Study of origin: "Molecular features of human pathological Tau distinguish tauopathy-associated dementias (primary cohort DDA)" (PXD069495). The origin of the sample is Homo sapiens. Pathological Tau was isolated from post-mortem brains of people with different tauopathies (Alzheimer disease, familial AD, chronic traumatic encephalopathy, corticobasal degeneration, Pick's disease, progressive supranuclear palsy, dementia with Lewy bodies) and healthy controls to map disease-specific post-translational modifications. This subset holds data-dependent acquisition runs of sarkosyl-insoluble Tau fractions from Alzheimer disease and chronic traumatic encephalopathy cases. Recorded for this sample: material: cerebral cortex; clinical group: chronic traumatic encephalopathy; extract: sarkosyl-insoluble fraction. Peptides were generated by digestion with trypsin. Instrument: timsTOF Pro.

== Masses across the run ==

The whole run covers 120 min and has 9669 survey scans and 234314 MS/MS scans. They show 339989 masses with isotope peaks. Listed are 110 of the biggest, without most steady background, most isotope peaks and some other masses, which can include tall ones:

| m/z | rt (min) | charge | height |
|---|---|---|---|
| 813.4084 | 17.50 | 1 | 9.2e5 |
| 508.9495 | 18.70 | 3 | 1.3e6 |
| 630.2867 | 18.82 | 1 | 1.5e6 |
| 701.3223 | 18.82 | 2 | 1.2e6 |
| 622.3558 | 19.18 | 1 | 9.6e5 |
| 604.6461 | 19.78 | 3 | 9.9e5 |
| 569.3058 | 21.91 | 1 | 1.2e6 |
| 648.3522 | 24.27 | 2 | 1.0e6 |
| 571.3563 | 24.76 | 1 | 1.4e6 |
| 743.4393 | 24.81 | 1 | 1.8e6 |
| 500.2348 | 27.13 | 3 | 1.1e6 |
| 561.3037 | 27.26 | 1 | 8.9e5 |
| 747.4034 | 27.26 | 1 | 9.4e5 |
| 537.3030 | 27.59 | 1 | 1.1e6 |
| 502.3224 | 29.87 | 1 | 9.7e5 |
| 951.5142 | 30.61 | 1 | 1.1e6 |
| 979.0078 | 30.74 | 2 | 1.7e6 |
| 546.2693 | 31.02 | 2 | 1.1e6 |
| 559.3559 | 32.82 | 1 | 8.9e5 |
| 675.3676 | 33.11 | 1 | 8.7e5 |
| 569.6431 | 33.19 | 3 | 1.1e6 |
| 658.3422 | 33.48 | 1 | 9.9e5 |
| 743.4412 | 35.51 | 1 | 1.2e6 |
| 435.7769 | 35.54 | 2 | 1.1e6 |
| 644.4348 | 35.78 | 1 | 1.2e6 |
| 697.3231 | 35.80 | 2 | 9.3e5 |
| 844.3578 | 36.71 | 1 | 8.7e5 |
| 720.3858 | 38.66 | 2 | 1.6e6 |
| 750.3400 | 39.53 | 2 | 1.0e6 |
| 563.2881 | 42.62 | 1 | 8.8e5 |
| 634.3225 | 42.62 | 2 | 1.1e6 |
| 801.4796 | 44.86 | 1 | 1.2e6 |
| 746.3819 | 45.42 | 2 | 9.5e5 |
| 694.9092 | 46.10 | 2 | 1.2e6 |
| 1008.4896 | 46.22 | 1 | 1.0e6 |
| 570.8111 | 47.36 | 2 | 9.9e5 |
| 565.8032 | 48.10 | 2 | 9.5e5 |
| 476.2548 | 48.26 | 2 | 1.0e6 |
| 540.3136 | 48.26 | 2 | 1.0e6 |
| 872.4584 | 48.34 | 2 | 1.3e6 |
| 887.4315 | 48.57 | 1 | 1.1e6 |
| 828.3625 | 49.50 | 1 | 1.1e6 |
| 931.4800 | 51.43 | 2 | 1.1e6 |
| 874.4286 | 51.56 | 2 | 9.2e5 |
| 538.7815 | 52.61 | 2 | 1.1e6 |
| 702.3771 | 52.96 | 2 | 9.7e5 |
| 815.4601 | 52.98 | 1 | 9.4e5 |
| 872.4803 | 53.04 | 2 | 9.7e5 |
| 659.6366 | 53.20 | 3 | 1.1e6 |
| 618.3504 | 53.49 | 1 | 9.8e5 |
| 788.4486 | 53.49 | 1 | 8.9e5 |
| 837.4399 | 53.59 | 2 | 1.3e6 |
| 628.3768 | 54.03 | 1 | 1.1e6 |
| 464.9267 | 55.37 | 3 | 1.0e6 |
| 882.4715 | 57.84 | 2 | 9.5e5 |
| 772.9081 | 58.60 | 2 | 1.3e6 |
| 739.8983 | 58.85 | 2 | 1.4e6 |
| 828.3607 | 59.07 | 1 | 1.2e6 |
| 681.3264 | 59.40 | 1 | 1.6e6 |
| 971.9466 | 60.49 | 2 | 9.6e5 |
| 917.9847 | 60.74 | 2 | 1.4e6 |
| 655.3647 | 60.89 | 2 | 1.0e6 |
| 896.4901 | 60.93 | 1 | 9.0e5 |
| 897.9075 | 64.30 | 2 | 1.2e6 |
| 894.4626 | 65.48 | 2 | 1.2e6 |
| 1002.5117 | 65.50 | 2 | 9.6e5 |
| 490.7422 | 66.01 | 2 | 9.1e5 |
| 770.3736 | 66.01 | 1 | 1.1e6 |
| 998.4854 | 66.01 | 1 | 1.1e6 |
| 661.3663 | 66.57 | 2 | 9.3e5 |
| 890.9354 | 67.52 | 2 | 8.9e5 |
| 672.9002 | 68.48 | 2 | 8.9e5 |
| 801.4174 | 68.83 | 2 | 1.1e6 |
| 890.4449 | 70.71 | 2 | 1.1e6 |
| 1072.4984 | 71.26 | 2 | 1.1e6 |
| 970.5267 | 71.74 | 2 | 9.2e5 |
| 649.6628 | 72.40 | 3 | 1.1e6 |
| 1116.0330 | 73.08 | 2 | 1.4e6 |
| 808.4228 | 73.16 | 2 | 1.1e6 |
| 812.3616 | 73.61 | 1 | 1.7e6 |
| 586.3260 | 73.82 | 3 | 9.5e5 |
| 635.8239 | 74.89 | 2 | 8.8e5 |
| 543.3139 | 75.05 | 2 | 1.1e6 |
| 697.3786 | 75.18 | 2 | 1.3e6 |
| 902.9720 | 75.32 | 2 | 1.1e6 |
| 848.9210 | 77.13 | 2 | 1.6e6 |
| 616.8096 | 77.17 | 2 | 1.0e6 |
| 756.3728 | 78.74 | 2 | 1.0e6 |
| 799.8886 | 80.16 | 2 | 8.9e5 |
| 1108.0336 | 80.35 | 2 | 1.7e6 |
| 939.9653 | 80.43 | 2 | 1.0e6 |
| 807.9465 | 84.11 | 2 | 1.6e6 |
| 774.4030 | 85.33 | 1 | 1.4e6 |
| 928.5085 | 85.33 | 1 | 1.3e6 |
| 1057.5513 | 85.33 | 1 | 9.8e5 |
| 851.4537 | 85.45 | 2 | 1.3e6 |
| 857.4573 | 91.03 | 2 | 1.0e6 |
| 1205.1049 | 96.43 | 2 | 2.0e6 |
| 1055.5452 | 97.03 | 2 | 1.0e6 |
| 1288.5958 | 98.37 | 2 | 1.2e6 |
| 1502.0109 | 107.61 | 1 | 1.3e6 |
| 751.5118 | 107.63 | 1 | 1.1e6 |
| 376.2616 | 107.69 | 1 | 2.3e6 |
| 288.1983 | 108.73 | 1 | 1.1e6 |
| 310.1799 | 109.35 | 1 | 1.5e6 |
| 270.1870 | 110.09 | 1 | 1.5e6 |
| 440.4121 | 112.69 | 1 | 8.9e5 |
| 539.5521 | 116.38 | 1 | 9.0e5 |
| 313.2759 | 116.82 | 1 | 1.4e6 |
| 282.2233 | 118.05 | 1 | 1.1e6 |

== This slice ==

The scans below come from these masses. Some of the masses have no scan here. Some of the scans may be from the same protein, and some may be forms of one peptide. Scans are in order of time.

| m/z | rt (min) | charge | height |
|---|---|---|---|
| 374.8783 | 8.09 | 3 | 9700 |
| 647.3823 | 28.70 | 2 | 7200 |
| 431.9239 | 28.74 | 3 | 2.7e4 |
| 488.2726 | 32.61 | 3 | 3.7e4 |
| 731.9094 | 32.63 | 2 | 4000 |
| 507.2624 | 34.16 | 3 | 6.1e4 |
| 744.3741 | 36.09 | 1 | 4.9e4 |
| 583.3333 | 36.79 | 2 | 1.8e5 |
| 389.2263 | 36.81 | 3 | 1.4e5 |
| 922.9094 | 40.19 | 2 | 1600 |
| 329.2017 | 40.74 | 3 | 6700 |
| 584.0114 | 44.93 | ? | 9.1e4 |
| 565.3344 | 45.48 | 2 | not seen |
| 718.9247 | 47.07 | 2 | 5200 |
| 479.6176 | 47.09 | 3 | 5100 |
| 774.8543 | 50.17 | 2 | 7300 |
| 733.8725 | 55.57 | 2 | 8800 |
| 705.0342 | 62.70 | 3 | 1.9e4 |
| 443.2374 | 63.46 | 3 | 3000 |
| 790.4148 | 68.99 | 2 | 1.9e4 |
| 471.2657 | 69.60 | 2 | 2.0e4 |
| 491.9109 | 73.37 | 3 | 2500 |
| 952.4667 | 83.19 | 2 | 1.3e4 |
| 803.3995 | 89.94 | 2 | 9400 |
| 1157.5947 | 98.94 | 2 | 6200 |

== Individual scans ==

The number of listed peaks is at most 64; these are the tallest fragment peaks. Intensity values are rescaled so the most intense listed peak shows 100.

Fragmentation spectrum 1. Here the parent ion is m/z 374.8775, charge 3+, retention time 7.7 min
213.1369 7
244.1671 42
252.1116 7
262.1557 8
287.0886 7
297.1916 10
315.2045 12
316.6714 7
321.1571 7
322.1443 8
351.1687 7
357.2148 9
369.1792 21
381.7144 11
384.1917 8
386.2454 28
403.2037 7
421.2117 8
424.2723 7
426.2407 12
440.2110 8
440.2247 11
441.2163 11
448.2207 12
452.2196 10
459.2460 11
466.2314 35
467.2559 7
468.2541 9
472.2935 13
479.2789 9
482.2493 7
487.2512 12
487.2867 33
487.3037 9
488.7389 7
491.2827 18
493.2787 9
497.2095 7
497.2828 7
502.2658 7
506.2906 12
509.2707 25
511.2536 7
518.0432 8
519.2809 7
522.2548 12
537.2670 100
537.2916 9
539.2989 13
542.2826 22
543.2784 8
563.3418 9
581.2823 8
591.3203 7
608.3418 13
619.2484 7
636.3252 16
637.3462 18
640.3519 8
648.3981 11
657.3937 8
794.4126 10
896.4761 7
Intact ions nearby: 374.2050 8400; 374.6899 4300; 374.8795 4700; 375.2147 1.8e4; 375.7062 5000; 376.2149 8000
Leading candidate: (-18.01)-EEKPAVTAAPK
Chance of being right: 85%
Ion assignments: 244.1671: y2; 297.1916: y3-H2O; 315.2045: y3; 351.1687: b3-H2O; 369.1792: b3; 386.2454: y4; 440.2247: b9 2+; 448.2207: b4-H2O; 466.2314: b4; 487.2867: y5; 497.2828: y10-H2O 2+; 506.2906: y10 2+; 509.2707: a5; 537.2670: b5; 608.3418: a6; 636.3252: b6; 657.3937: y7

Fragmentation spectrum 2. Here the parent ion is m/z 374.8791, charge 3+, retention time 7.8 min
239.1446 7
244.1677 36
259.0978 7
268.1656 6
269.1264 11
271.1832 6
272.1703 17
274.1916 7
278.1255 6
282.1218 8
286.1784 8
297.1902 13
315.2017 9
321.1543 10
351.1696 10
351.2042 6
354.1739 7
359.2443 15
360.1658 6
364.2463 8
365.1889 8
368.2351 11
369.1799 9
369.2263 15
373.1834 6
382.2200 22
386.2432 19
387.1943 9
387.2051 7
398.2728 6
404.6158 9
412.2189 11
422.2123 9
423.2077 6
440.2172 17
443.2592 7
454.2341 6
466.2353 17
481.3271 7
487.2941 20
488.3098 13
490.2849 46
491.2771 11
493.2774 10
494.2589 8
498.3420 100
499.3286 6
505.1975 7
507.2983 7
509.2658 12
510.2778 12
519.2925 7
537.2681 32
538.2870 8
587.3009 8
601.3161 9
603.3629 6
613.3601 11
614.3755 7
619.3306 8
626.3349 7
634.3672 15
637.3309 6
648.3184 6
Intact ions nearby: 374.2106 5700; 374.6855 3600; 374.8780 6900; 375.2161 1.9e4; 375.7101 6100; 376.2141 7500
Leading candidate: (-18.01)-EEKPAVTAAPK
Chance of being right: 45%
Ion assignments: 244.1677: y2; 315.2017: y3; 351.1696: b3-H2O; 368.2351: y4-H2O; 369.1799: b3; 386.2432: y4; 466.2353: b4; 487.2941: y5; 537.2681: b5

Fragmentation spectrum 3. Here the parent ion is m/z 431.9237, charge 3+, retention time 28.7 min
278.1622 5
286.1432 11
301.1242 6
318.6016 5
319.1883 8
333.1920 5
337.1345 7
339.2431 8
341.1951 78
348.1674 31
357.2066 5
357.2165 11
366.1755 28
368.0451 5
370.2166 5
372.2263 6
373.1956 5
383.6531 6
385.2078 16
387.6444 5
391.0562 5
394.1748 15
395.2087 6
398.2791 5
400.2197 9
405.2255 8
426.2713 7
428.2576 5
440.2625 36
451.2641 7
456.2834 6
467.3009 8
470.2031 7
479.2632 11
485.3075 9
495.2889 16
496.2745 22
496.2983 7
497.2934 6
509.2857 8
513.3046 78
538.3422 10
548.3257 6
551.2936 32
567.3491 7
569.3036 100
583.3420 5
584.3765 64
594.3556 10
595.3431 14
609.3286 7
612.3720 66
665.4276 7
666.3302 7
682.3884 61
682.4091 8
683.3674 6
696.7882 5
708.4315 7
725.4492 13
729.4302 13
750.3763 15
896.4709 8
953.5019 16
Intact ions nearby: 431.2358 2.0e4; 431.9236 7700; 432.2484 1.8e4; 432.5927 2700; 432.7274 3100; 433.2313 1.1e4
Leading candidate: KVLGDVIEVHGK
Chance of being right: 99%
Ion assignments: 341.1951: y3; 348.1674: int(EVH-H2O); 366.1755: int(EVH); 385.2078: int(VLGD); 398.2791: b4; 440.2625: y4; 479.2632: int(IEVH); 485.3075: a5; 495.2889: b5-H2O; 496.2745: b5-NH3; 513.3046: b5; 551.2936: y5-H2O; 569.3036: y5; 583.3420: y11 2+; 584.3765: a6; 594.3556: b6-H2O; 595.3431: b6-NH3; 612.3720: b6; 682.3884: y6; 708.4315: b7-NH3; 725.4492: b7; 896.4709: y8; 953.5019: y9

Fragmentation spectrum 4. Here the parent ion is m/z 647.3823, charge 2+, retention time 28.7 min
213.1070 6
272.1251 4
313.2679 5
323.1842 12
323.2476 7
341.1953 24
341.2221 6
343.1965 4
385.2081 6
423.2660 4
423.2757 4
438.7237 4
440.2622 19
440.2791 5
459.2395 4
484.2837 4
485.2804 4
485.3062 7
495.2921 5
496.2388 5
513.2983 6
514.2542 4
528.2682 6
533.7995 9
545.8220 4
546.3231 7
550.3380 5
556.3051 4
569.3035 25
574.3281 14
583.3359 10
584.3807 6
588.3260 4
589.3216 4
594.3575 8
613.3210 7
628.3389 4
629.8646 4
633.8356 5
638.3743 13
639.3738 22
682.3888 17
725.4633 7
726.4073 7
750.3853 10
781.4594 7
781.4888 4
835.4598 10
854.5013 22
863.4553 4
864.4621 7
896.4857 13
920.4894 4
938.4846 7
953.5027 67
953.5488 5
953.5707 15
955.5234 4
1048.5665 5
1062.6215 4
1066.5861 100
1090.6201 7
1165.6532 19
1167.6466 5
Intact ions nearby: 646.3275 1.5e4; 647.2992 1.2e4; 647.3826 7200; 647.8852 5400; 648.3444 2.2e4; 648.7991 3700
The same neutral mass as scan 3, in a different charge state and at about the same time. Recurring here: that scan's b7, y3, y4, y5, y6, y8, y9 and y11 2+.
Leading candidate: KVLGDVIEVHGK
Chance of being right: 99%
Ion assignments: 272.1251: int(GDV); 323.1842: y3-H2O; 323.2476: b3-H2O; 341.1953: y3; 385.2081: int(VLGD); 440.2622: y4; 485.3062: a5; 495.2921: b5-H2O; 513.2983: b5; 533.7995: y10 2+; 545.8220: b10 2+; 569.3035: y5; 574.3281: b11 2+; 583.3359: y11 2+; 594.3575: b6-H2O; 638.3743: prec-H2O 2+; 682.3888: y6; 725.4633: b7; 781.4594: y7; 854.5013: b8; 896.4857: y8; 953.5027: y9; 953.5707: b9; 1048.5665: y10-H2O; 1066.5861: y10; 1090.6201: b10; 1165.6532: y11

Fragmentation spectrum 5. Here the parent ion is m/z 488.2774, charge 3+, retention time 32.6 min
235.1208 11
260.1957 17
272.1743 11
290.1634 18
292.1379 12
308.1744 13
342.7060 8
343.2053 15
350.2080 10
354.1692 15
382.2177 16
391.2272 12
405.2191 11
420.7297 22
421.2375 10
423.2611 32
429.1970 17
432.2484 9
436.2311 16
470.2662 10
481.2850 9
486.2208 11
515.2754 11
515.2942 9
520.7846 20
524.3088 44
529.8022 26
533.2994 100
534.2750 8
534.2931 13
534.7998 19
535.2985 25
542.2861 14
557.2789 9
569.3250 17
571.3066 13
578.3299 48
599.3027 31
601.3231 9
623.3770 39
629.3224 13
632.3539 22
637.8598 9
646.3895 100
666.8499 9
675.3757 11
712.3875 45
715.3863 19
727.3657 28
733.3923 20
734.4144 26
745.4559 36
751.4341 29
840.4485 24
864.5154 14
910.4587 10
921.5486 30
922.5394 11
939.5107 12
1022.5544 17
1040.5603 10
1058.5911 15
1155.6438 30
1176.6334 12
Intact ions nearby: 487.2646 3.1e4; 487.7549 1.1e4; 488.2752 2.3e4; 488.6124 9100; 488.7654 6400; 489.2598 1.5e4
Leading candidate: IGHPHGLQVTYLK
Chance of being right: 99%
Ion assignments: 235.1208: int(HP); 260.1957: y2; 290.1634: b3-H2O; 292.1379: int(GHP); 308.1744: b3; 405.2191: b4; 420.7297: b8 2+; 423.2611: y3; 429.1970: int(GHPH); 436.2311: int(HGLQ); 470.2662: b9 2+; 520.7846: b10 2+; 524.3088: y4; 529.8022: y9 2+; 542.2861: b5; 569.3250: y10-H2O 2+; 571.3066: a6; 578.3299: y10 2+; 599.3027: b6; 623.3770: y5; 632.3539: int(PHGLQV); 637.8598: y11-H2O 2+; 666.8499: y12-NH3 2+; 675.3757: y12 2+; 712.3875: b7; 734.4144: y6-NH3; 751.4341: y6; 840.4485: b8; 864.5154: y7; 921.5486: y8; 939.5107: b9; 1022.5544: b10-H2O; 1040.5603: b10; 1058.5911: y9; 1155.6438: y10

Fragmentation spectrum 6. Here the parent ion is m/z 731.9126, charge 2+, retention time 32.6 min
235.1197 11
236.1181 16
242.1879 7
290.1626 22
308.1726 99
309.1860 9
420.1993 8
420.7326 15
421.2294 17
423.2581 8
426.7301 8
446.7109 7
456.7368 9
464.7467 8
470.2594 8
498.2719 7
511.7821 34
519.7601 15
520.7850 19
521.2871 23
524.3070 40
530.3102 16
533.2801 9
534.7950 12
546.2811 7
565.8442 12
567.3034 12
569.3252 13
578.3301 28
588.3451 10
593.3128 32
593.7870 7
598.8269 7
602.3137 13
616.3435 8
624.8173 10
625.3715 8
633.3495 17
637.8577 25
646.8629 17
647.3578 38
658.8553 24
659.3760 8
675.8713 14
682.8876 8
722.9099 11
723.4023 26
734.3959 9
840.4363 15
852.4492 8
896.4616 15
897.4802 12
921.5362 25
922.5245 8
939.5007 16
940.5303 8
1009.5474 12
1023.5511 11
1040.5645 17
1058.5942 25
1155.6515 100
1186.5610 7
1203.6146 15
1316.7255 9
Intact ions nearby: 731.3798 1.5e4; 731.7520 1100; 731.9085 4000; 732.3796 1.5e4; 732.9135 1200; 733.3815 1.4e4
Same neutral mass as scan 5, at another charge and at about the same time. Shared peaks include scan 5's b10, b10 2+, y3, y4, y8, y9, y10 and y10 2+.
Leading candidate: IGHPHGLQVTYLK
Chance of being right: 99%
Ion assignments: 235.1197: int(HP); 242.1879: y2-H2O; 290.1626: b3-H2O; 308.1726: b3; 420.7326: b8 2+; 423.2581: y3; 470.2594: b9 2+; 511.7821: b10-H2O 2+; 520.7850: b10 2+; 521.2871: y9-NH3 2+; 524.3070: y4; 533.2801: int(PHGLQ); 569.3252: y10-H2O 2+; 578.3301: y10 2+; 593.3128: b11-H2O 2+; 602.3137: b11 2+; 637.8577: y11-H2O 2+; 646.8629: y11 2+; 658.8553: b12 2+; 722.9099: prec-H2O 2+; 723.4023: prec-NH3 2+; 734.3959: y6-NH3; 840.4363: b8; 921.5362: y8; 939.5007: b9; 1023.5511: b10-NH3; 1040.5645: b10; 1058.5942: y9; 1155.6515: y10; 1203.6146: b11; 1316.7255: b12

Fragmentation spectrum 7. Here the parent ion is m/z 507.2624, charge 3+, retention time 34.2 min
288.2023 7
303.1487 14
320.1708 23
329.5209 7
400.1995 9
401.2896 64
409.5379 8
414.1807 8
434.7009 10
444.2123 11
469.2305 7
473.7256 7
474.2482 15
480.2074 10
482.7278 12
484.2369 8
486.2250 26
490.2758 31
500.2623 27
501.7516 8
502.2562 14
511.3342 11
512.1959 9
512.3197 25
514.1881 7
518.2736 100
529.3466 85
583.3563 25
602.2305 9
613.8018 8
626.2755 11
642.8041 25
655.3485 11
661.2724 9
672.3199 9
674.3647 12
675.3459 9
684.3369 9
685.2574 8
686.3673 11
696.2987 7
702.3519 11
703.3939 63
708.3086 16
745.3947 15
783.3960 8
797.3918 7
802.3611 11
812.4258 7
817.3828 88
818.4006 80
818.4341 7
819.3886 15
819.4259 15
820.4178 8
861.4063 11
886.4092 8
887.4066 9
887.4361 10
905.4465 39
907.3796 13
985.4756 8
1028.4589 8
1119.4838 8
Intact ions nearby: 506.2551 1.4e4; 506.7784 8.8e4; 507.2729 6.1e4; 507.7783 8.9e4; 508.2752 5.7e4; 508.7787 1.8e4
Leading candidate: YRPTPSDC(+71.04)QLLR
Chance of being right: 99%
Ion assignments: 288.2023: y2; 303.1487: b2-NH3; 320.1708: b2; 400.1995: b3-NH3; 401.2896: y3; 490.2758: a4; 500.2623: b4-H2O; 501.7516: y8 2+; 511.3342: y4-H2O; 512.3197: y4-NH3; 518.2736: b4; 529.3466: y4; 674.3647: a6; 684.3369: b6-H2O; 686.3673: y5-NH3; 702.3519: b6; 703.3939: y5; 817.3828: b7; 818.4341: y6; 887.4361: y7-H2O; 905.4465: y7; 985.4756: y8-NH3; 1119.4838: b9

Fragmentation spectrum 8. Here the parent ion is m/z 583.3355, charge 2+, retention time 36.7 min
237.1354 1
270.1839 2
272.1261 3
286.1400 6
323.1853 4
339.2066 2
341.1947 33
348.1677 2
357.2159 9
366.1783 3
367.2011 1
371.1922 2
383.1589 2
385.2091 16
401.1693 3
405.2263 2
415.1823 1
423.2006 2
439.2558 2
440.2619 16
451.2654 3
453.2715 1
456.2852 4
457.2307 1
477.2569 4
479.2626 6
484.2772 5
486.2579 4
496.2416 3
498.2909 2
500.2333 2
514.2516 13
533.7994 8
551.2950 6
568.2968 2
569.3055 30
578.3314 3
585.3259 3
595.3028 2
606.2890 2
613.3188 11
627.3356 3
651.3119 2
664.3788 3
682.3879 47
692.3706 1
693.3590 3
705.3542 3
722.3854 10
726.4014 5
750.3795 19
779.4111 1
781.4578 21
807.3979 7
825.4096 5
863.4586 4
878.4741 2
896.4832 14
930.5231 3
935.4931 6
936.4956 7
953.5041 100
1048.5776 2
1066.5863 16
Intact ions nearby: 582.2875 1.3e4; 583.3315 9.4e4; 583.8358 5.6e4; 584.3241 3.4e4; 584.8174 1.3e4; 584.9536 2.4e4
Against scan 3, the neutral mass is about 128.09 Da lighter. Shared peaks include that scan's y3, y4, y5, y6, y8 and y9. Shifted by that mass: scan 3's b4 to 270.1839 (b3 here), b5 to 385.2091 (b4 here), b6 to 484.2772 (b5 here).
Leading candidate: VLGDVIEVHGK
Chance of being right: 99%
Ion assignments: 237.1354: int(VH); 270.1839: b3; 272.1261: int(GDV); 286.1400: int(LGD); 323.1853: y3-H2O; 341.1947: y3; 348.1677: int(EVH-H2O); 357.2159: a4; 366.1783: int(EVH); 367.2011: b4-H2O; 385.2091: b4; 423.2006: int(EVHG); 440.2619: y4; 456.2852: a5; 457.2307: int(DVIE); 477.2569: y9 2+; 479.2626: int(IEVH); 484.2772: b5; 533.7994: y10 2+; 551.2950: y5-H2O; 569.3055: y5; 664.3788: y6-H2O; 682.3879: y6; 726.4014: b7; 781.4578: y7; 878.4741: y8-H2O; 896.4832: y8; 935.4931: y9-H2O; 936.4956: y9-H2O isotope; 953.5041: y9; 1048.5776: y10-H2O; 1066.5863: y10

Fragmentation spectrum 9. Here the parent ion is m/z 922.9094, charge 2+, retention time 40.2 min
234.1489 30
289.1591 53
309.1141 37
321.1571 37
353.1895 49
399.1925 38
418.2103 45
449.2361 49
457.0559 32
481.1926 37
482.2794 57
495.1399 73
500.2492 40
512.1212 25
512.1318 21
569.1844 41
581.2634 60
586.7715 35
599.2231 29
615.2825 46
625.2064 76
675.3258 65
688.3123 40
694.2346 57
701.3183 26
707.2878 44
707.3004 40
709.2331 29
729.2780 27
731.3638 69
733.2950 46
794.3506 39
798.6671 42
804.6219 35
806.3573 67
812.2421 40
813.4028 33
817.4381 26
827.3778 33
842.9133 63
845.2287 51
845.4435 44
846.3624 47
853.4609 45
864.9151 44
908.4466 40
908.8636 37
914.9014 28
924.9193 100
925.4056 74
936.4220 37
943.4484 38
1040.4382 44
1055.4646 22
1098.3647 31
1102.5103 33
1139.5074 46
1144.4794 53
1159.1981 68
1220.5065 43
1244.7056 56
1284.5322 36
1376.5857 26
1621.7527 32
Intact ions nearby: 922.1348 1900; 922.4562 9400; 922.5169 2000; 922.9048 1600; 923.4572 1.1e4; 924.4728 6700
Leading candidate: HQYNYVDAVC(+71.04)YENR
Chance of being right: 90%
Ion assignments: 289.1591: y2; 581.2634: y4; 925.4056: y7; 1040.4382: y8; 1139.5074: y9

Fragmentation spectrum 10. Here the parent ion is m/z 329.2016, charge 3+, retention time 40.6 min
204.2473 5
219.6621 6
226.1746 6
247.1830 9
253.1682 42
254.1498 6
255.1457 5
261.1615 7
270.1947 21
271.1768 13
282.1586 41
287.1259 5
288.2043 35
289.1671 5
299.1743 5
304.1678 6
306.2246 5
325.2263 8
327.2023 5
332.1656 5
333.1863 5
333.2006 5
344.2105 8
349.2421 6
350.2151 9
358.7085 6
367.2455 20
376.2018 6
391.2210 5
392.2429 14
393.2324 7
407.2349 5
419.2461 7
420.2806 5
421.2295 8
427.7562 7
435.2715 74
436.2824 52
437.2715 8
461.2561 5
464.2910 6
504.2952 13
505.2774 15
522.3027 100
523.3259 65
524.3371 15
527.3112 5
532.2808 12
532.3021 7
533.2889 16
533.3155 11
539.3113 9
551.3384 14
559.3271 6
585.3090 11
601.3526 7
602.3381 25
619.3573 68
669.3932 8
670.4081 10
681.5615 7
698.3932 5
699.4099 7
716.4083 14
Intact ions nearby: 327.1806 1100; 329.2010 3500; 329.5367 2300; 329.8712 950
Leading candidate: LRPPSFLR
Chance of being right: 98%
Ion assignments: 253.1682: b2-NH3; 261.1615: int(FL); 270.1947: b2; 271.1768: y2-NH3; 288.2043: y2; 350.2151: b3-NH3; 358.7085: y6 2+; 367.2455: b3; 427.7562: y7-H2O 2+; 435.2715: y3; 464.2910: b4; 504.2952: y4-H2O; 505.2774: y4-NH3; 522.3027: y4; 533.3155: b5-H2O; 551.3384: b5; 601.3526: y5-H2O; 602.3381: y5-NH3; 619.3573: y5; 670.4081: a6; 698.3932: b6; 716.4083: y6

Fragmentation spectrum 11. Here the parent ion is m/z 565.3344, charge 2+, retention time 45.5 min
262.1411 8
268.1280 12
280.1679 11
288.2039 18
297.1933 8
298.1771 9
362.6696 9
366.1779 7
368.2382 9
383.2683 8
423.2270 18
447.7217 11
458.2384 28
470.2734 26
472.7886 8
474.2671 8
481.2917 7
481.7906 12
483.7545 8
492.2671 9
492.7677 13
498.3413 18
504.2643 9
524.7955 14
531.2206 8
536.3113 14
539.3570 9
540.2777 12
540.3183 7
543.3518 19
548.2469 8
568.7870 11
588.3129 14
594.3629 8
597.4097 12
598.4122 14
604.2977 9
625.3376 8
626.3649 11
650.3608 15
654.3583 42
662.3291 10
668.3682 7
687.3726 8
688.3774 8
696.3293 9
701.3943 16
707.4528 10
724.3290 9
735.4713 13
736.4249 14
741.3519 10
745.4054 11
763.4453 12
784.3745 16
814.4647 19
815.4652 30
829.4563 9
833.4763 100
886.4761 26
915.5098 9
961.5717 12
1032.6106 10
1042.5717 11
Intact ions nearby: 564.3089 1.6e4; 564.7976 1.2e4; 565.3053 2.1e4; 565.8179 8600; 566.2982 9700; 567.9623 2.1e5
Leading candidate: PAKPTVLFEK
Chance of being right: 99%
Ion assignments: 280.1679: b3-NH3; 297.1933: b3; 298.1771: int(PTV); 423.2270: y3; 481.2917: y8 2+; 536.3113: y4; 594.3629: b6; 687.3726: int(PTVLFE); 707.4528: b7; 736.4249: y6; 815.4652: y7-H2O; 833.4763: y7; 961.5717: y8; 1032.6106: y9

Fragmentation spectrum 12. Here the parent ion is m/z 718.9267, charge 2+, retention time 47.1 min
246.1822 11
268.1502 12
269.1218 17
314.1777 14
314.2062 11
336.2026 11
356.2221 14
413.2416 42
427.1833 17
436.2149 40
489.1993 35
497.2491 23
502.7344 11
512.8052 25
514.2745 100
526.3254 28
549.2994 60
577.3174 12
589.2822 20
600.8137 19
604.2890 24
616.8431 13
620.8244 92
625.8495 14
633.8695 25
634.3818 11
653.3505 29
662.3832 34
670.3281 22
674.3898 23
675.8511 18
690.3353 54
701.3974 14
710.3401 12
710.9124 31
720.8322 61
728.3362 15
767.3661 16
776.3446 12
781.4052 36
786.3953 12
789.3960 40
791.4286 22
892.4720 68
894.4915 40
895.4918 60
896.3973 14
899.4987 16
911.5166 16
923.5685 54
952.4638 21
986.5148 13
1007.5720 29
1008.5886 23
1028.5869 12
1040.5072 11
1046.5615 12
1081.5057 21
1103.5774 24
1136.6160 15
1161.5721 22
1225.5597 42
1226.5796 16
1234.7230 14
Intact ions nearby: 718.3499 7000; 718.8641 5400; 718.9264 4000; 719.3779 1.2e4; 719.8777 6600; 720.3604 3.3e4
Leading candidate: AVLELLQRPGNAR
Chance of being right: 90%
Ion assignments: 413.2416: b4; 497.2491: y5-NH3; 512.8052: y9 2+; 514.2745: y5; 526.3254: b5; 633.8695: y11 2+; 653.3505: y6-NH3; 781.4052: y7-NH3; 894.4915: y8-NH3; 911.5166: y8; 923.5685: b8; 1007.5720: y9-NH3; 1136.6160: y10-NH3

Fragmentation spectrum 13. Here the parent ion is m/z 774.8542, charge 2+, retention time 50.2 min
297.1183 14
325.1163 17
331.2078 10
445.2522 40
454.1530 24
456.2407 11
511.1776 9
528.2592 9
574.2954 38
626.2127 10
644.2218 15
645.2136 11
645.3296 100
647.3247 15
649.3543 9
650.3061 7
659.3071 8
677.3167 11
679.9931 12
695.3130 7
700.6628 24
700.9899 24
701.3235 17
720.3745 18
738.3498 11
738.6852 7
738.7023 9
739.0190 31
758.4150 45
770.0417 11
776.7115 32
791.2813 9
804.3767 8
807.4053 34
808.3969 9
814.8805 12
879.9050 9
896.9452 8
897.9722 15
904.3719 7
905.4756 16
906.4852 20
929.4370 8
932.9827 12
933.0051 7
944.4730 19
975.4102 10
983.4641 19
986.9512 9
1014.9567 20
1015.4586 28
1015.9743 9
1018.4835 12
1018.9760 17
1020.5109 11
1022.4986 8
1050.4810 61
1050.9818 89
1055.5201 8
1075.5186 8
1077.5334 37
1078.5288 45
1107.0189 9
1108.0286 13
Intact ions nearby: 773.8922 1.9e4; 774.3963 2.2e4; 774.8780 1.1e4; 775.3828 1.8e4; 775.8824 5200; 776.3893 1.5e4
Leading candidate: none found

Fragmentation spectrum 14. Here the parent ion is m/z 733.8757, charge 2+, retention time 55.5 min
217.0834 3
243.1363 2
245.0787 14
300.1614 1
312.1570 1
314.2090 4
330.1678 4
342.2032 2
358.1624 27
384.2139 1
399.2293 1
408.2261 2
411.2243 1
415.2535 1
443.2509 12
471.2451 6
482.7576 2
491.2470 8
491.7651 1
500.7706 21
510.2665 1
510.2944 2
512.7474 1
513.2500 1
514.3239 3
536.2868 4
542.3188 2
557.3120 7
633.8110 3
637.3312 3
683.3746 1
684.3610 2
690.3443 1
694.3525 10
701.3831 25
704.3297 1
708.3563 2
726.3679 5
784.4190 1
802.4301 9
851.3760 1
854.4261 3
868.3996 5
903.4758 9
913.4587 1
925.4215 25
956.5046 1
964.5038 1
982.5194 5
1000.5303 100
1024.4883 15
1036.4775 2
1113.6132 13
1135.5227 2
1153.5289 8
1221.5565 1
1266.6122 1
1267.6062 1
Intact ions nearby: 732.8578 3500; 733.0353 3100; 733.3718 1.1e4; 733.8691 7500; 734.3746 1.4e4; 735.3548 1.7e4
Leading candidate: SLLEVGC(+71.04)GTGANFK
Chance of being right: 99%
Ion assignments: 314.2090: b3; 342.2032: int(LEV); 408.2261: y3; 415.2535: a4; 443.2509: b4; 512.7474: y10 2+; 513.2500: y10 2+ isotope; 514.3239: a5; 536.2868: y5; 542.3188: b5; 633.8110: y12 2+; 637.3312: y6; 694.3525: y7; 851.3760: y8-NH3; 868.3996: y8; 925.4215: y9; 1024.4883: y10; 1135.5227: y11-H2O; 1153.5289: y11; 1266.6122: y12; 1267.6062: y12 isotope

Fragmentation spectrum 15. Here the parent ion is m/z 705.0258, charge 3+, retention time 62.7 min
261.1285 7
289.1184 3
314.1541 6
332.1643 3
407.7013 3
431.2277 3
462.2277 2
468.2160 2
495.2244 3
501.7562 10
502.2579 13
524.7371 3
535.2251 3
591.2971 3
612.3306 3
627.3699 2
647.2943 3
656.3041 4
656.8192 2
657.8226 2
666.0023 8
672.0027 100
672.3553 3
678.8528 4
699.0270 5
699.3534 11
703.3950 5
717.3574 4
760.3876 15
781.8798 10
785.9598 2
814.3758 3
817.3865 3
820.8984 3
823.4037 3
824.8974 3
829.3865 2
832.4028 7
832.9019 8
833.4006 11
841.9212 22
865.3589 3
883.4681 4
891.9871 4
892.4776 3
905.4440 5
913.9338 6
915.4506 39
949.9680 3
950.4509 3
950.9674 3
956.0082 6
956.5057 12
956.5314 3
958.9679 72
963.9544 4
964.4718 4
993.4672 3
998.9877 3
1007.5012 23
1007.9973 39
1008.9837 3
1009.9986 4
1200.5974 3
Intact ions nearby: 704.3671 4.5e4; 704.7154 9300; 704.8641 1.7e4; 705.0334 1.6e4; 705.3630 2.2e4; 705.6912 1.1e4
Against scan 7, this peptide measures about 593.29 Da heavier. The peaks in common include scan 7's y5, y7 and y8 2+.
Leading candidate: VPSFYYRPTPSDC(+71.04)QLLR
Chance of being right: 99%
Ion assignments: 431.2277: b4; 495.2244: int(PSFY); 501.7562: y8 2+; 672.0027: y16 3+; 678.8528: y11 2+; 699.0270: prec-H2O 3+; 699.3534: prec-NH3 3+; 703.3950: y5; 760.3876: y12 2+; 832.9019: y13-H2O 2+; 833.4006: y13-NH3 2+; 841.9212: y13 2+; 905.4440: y7; 915.4506: y14 2+; 949.9680: y15-H2O 2+; 950.4509: y15-NH3 2+; 958.9679: y15 2+; 993.4672: b8-NH3; 998.9877: y16-NH3 2+; 1007.5012: y16 2+; 1007.9973: y16 2+ isotope; 1200.5974: y10

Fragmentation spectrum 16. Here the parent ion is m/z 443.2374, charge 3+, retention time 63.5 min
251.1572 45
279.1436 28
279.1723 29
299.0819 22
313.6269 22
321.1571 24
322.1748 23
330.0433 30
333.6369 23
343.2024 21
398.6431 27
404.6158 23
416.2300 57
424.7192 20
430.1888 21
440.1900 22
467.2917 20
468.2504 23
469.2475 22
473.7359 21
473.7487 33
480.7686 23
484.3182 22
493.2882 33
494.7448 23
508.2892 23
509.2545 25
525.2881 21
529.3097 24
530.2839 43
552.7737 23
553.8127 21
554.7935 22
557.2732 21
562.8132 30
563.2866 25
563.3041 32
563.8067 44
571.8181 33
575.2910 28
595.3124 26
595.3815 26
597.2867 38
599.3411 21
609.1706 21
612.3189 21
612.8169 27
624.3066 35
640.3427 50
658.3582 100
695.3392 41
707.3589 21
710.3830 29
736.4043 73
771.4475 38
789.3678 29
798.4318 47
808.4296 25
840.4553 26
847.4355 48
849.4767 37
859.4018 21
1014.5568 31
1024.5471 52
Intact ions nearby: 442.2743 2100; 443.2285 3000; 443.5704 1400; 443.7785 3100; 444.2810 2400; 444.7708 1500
Leading candidate: NAQDKLELHLF
Chance of being right: 90%
Not ruled out: NAQDKIELHLF (10%)
Ion assignments under the best match: 279.1436: b5 2+; 279.1723: y2; 416.2300: y3; 484.3182: int(KLEL); 529.3097: y4; 557.2732: b5; 562.8132: y9-H2O 2+; 563.3041: y9-NH3 2+; 563.8067: y9-NH3 2+ isotope; 571.8181: y9 2+; 640.3427: y5-H2O; 658.3582: y5; 771.4475: y6; 1014.5568: y8

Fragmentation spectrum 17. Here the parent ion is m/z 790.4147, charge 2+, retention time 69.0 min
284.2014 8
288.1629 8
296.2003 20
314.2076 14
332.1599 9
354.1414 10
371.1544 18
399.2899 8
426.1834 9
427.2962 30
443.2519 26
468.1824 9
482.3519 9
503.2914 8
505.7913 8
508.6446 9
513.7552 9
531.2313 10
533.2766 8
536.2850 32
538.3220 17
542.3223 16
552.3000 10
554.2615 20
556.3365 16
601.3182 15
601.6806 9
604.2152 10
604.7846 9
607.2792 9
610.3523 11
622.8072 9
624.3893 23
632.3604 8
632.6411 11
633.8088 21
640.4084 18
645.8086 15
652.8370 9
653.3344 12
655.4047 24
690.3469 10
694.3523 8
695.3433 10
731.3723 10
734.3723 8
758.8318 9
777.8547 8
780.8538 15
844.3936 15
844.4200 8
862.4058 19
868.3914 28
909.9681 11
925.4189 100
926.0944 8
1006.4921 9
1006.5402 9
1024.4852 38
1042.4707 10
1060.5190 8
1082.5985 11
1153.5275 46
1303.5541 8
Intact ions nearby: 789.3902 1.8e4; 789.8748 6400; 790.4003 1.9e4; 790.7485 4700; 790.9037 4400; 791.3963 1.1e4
Compared with scan 14, the neutral mass is about 113.08 Da heavier. The peaks in common include scan 14's y5, y7, y8, y9, y10, y11 and y12 2+. Moved by the same mass: that scan's b3 to 427.2962 (b4 here), b4 to 556.3365 (b5 here), b5 to 655.4047 (b6 here).
Leading candidate: LSLLEVGC(+71.04)GTGANFK
Chance of being right: 99%
Ion assignments: 296.2003: b3-H2O; 314.2076: b3; 426.1834: y8-NH3 2+; 427.2962: b4; 443.2519: int(SLLE); 536.2850: y5; 538.3220: b5-H2O; 556.3365: b5; 633.8088: y12 2+; 655.4047: b6; 690.3469: y13 2+; 694.3523: y7; 868.3914: y8; 925.4189: y9; 1006.4921: y10-H2O; 1024.4852: y10; 1153.5275: y11

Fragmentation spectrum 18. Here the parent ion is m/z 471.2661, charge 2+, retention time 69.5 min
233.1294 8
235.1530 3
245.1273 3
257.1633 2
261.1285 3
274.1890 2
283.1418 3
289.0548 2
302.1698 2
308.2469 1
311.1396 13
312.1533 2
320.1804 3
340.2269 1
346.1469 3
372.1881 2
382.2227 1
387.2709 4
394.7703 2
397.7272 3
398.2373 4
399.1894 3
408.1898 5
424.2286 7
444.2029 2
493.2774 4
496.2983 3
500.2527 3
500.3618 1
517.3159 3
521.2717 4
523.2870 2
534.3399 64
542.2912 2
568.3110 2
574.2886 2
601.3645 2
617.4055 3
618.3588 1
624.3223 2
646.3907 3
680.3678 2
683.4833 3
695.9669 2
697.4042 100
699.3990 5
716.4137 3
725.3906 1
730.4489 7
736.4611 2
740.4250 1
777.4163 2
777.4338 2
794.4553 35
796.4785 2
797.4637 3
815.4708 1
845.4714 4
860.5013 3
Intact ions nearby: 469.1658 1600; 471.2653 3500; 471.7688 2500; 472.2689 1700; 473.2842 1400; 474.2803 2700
Leading candidate: FPYFLVR
Chance of being right: 98%
Ion assignments: 245.1273: b2; 257.1633: y2-NH3; 274.1890: y2; 283.1418: int(YF-CO); 311.1396: int(YF); 387.2709: y3; 397.7272: y6 2+; 408.1898: b3; 517.3159: y4-NH3; 521.2717: int(PYFL); 523.2870: int(YFLV); 534.3399: y4; 680.3678: y5-NH3; 697.4042: y5; 777.4338: y6-NH3; 794.4553: y6

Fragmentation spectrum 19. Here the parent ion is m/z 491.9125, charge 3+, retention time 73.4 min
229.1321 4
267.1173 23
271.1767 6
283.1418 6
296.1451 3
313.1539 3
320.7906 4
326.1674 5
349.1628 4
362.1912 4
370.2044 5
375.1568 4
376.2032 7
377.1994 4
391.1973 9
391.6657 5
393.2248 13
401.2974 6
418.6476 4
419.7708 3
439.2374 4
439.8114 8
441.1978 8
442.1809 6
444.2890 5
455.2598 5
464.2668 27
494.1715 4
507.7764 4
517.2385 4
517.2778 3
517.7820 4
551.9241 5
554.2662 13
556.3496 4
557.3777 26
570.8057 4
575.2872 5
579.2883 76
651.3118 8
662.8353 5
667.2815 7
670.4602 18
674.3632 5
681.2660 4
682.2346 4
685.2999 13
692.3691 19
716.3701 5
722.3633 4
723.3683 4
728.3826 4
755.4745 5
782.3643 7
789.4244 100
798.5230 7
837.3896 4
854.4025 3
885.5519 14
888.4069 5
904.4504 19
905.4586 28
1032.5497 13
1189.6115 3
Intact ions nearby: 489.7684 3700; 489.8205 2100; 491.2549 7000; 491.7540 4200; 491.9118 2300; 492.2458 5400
Leading candidate: MYFKDPLDAFAR
Chance of being right: 99%
Ion assignments: 229.1321: y2-NH3; 267.1173: a2; 376.2032: y3-NH3; 391.1973: int(FKD); 393.2248: y3; 439.2374: int(YFK); 441.1978: int(DPLD); 442.1809: b3; 464.2668: y4; 507.7764: y9-H2O 2+; 579.2883: y5; 662.8353: y11-H2O 2+; 667.2815: b5-H2O; 674.3632: y6-H2O; 685.2999: b5; 692.3691: y6; 782.3643: b6; 789.4244: y7; 904.4504: y8; 1032.5497: y9

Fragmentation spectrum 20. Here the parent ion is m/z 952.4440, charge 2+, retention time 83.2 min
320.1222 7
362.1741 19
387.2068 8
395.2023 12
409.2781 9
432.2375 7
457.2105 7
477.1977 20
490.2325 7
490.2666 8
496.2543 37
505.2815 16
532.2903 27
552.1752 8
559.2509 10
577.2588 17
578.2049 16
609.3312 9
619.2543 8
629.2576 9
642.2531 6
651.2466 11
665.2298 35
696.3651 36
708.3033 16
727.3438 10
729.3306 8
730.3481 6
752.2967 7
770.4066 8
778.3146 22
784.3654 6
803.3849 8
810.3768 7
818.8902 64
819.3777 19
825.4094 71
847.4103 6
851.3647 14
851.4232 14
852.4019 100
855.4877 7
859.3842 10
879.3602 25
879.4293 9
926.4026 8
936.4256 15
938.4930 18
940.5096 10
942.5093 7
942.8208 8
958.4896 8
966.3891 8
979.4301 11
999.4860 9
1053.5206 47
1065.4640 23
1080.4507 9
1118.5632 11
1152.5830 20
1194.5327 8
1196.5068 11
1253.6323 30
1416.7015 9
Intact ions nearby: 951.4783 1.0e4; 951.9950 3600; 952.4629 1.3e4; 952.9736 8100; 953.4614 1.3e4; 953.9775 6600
Leading candidate: FDVDC(+71.04)TVDIESLTGYR
Chance of being right: 99%
Ion assignments: 362.1741: b3; 395.2023: y3; 477.1977: b4; 496.2543: y4; 609.3312: y5; 651.2466: b5; 696.3651: y6; 752.2967: b6; 825.4094: y7; 851.3647: b7; 938.4930: y8; 966.3891: b8; 1053.5206: y9; 1152.5830: y10; 1253.6323: y11

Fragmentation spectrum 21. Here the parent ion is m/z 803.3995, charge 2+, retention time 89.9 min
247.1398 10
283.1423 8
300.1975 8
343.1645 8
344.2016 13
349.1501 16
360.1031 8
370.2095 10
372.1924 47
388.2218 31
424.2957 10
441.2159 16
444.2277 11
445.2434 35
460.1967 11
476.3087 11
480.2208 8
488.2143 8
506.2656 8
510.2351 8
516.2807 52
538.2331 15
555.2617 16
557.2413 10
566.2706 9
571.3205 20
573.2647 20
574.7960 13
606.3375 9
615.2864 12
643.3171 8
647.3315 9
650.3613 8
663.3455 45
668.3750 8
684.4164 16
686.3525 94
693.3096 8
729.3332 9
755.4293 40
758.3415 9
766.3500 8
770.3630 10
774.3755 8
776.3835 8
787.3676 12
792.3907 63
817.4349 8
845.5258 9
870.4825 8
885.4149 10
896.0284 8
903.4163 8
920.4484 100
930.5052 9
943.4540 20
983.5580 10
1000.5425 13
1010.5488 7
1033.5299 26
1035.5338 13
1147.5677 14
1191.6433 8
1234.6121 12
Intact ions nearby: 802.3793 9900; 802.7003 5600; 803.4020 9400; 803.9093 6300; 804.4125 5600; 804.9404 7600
Leading candidate: (-18.01)-ELFSNLQEFAGPSGK
Chance of being right: 75%
Ion assignments: 344.2016: a3; 349.1501: int(FSN); 370.2095: y4-H2O; 372.1924: b3; 388.2218: y4; 441.2159: b4-H2O; 445.2434: y5; 516.2807: y6; 555.2617: b5-H2O; 573.2647: b5; 663.3455: y7; 686.3525: b6; 774.3755: y8-H2O; 792.3907: y8; 903.4163: y9-NH3; 920.4484: y9; 943.4540: b8; 1033.5299: y10; 1147.5677: y11; 1234.6121: y12

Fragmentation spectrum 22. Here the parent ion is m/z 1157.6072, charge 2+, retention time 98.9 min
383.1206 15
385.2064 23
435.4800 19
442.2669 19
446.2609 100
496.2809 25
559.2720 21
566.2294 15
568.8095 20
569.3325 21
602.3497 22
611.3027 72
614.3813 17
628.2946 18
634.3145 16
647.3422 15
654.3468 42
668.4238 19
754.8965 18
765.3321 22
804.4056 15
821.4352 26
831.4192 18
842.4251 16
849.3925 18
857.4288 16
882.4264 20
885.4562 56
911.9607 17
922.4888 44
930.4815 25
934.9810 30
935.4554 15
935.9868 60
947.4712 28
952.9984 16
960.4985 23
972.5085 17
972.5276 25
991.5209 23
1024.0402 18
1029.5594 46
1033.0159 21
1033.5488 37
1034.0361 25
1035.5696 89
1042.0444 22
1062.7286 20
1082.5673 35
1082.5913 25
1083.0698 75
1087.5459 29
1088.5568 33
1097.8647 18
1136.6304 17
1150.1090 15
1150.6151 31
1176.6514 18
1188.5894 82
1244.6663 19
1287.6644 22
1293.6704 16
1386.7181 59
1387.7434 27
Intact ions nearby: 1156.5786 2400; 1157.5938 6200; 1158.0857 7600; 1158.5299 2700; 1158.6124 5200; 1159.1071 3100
Leading candidate: IPADVDPLTITSSLSSDGVLTVN
Chance of being right: 90%
Ion assignments: 385.2064: int(DGVL); 446.2609: y4; 496.2809: b5; 602.3497: y6; 611.3027: b6; 804.4056: y8; 821.4352: b8; 922.4888: b9; 1035.5696: b10; 1136.6304: b11

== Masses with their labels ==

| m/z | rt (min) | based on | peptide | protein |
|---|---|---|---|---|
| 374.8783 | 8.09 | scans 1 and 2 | (-18.01)-EEKPAVTAAPK | CRYAB |
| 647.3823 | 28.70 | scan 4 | KVLGDVIEVHGK | CRYAB |
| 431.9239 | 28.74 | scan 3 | KVLGDVIEVHGK | CRYAB |
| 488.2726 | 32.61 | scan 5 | IGHPHGLQVTYLK | ADAP1 |
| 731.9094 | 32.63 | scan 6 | IGHPHGLQVTYLK | ADAP1 |
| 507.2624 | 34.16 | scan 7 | YRPTPSDC(+71.04)QLLR | ADAP1 |
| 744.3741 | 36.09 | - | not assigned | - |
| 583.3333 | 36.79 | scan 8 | VLGDVIEVHGK | CRYAB |
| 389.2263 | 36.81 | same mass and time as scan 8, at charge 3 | VLGDVIEVHGK | CRYAB |
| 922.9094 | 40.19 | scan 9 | HQYNYVDAVC(+71.04)YENR | LRRC8A |
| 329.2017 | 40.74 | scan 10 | LRPPSFLR | CRYAB |
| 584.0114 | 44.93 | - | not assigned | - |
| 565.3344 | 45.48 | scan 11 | PAKPTVLFEK | MAP1S |
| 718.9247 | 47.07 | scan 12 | AVLELLQRPGNAR | ADAP1 |
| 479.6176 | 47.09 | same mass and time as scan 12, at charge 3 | AVLELLQRPGNAR | ADAP1 |
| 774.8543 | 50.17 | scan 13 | not assigned | - |
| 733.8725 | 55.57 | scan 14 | SLLEVGC(+71.04)GTGANFK | TMT1A |
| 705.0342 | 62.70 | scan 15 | VPSFYYRPTPSDC(+71.04)QLLR | ADAP1 |
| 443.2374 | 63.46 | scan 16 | NAQDKLELHLF | LRRC8A (or a close relative) |
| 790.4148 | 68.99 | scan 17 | LSLLEVGC(+71.04)GTGANFK | TMT1A |
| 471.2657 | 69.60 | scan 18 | FPYFLVR | TMT1A |
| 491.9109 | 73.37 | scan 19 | MYFKDPLDAFAR | ADAP1 |
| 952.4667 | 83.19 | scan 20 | FDVDC(+71.04)TVDIESLTGYR | LRRC8A |
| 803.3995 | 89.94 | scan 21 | (-18.01)-ELFSNLQEFAGPSGK (uncertain) | TMT1A, if the peptide is right |
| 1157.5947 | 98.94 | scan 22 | IPADVDPLTITSSLSSDGVLTVN | CRYAB |

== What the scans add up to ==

- Scans 1, 3, 4, 8, 10 and 22: 5 peptides of Alpha-crystallin B chain (CRYAB, P02511). These scans cover residues 49-56, 92-103, 124-146 and 164-174 of its 175 residues. Scan 2 may belong here too.
- Scans 5, 6, 7, 12, 15 and 19: 5 peptides of Arf-GAP with dual PH domain-containing protein 1 (ADAP1, O75689). These scans cover residues 8-20, 89-105, 189-201 and 283-294 of its 374 residues.
- Scans 9, 16 and 20: 3 peptides of Volume-regulated anion channel subunit LRRC8A (LRRC8A, Q8IWT6). These scans cover residues 104-117, 291-306 and 423-433 of its 810 residues. 1 of the peptides could also come from a close relative.
- Scans 14, 17 and 18: 3 peptides of Thiol S-methyltransferase TMT1A (TMT1A, Q9H8H3). These scans cover residues 36-42 and 72-86 of its 244 residues. Scan 21 may belong here too.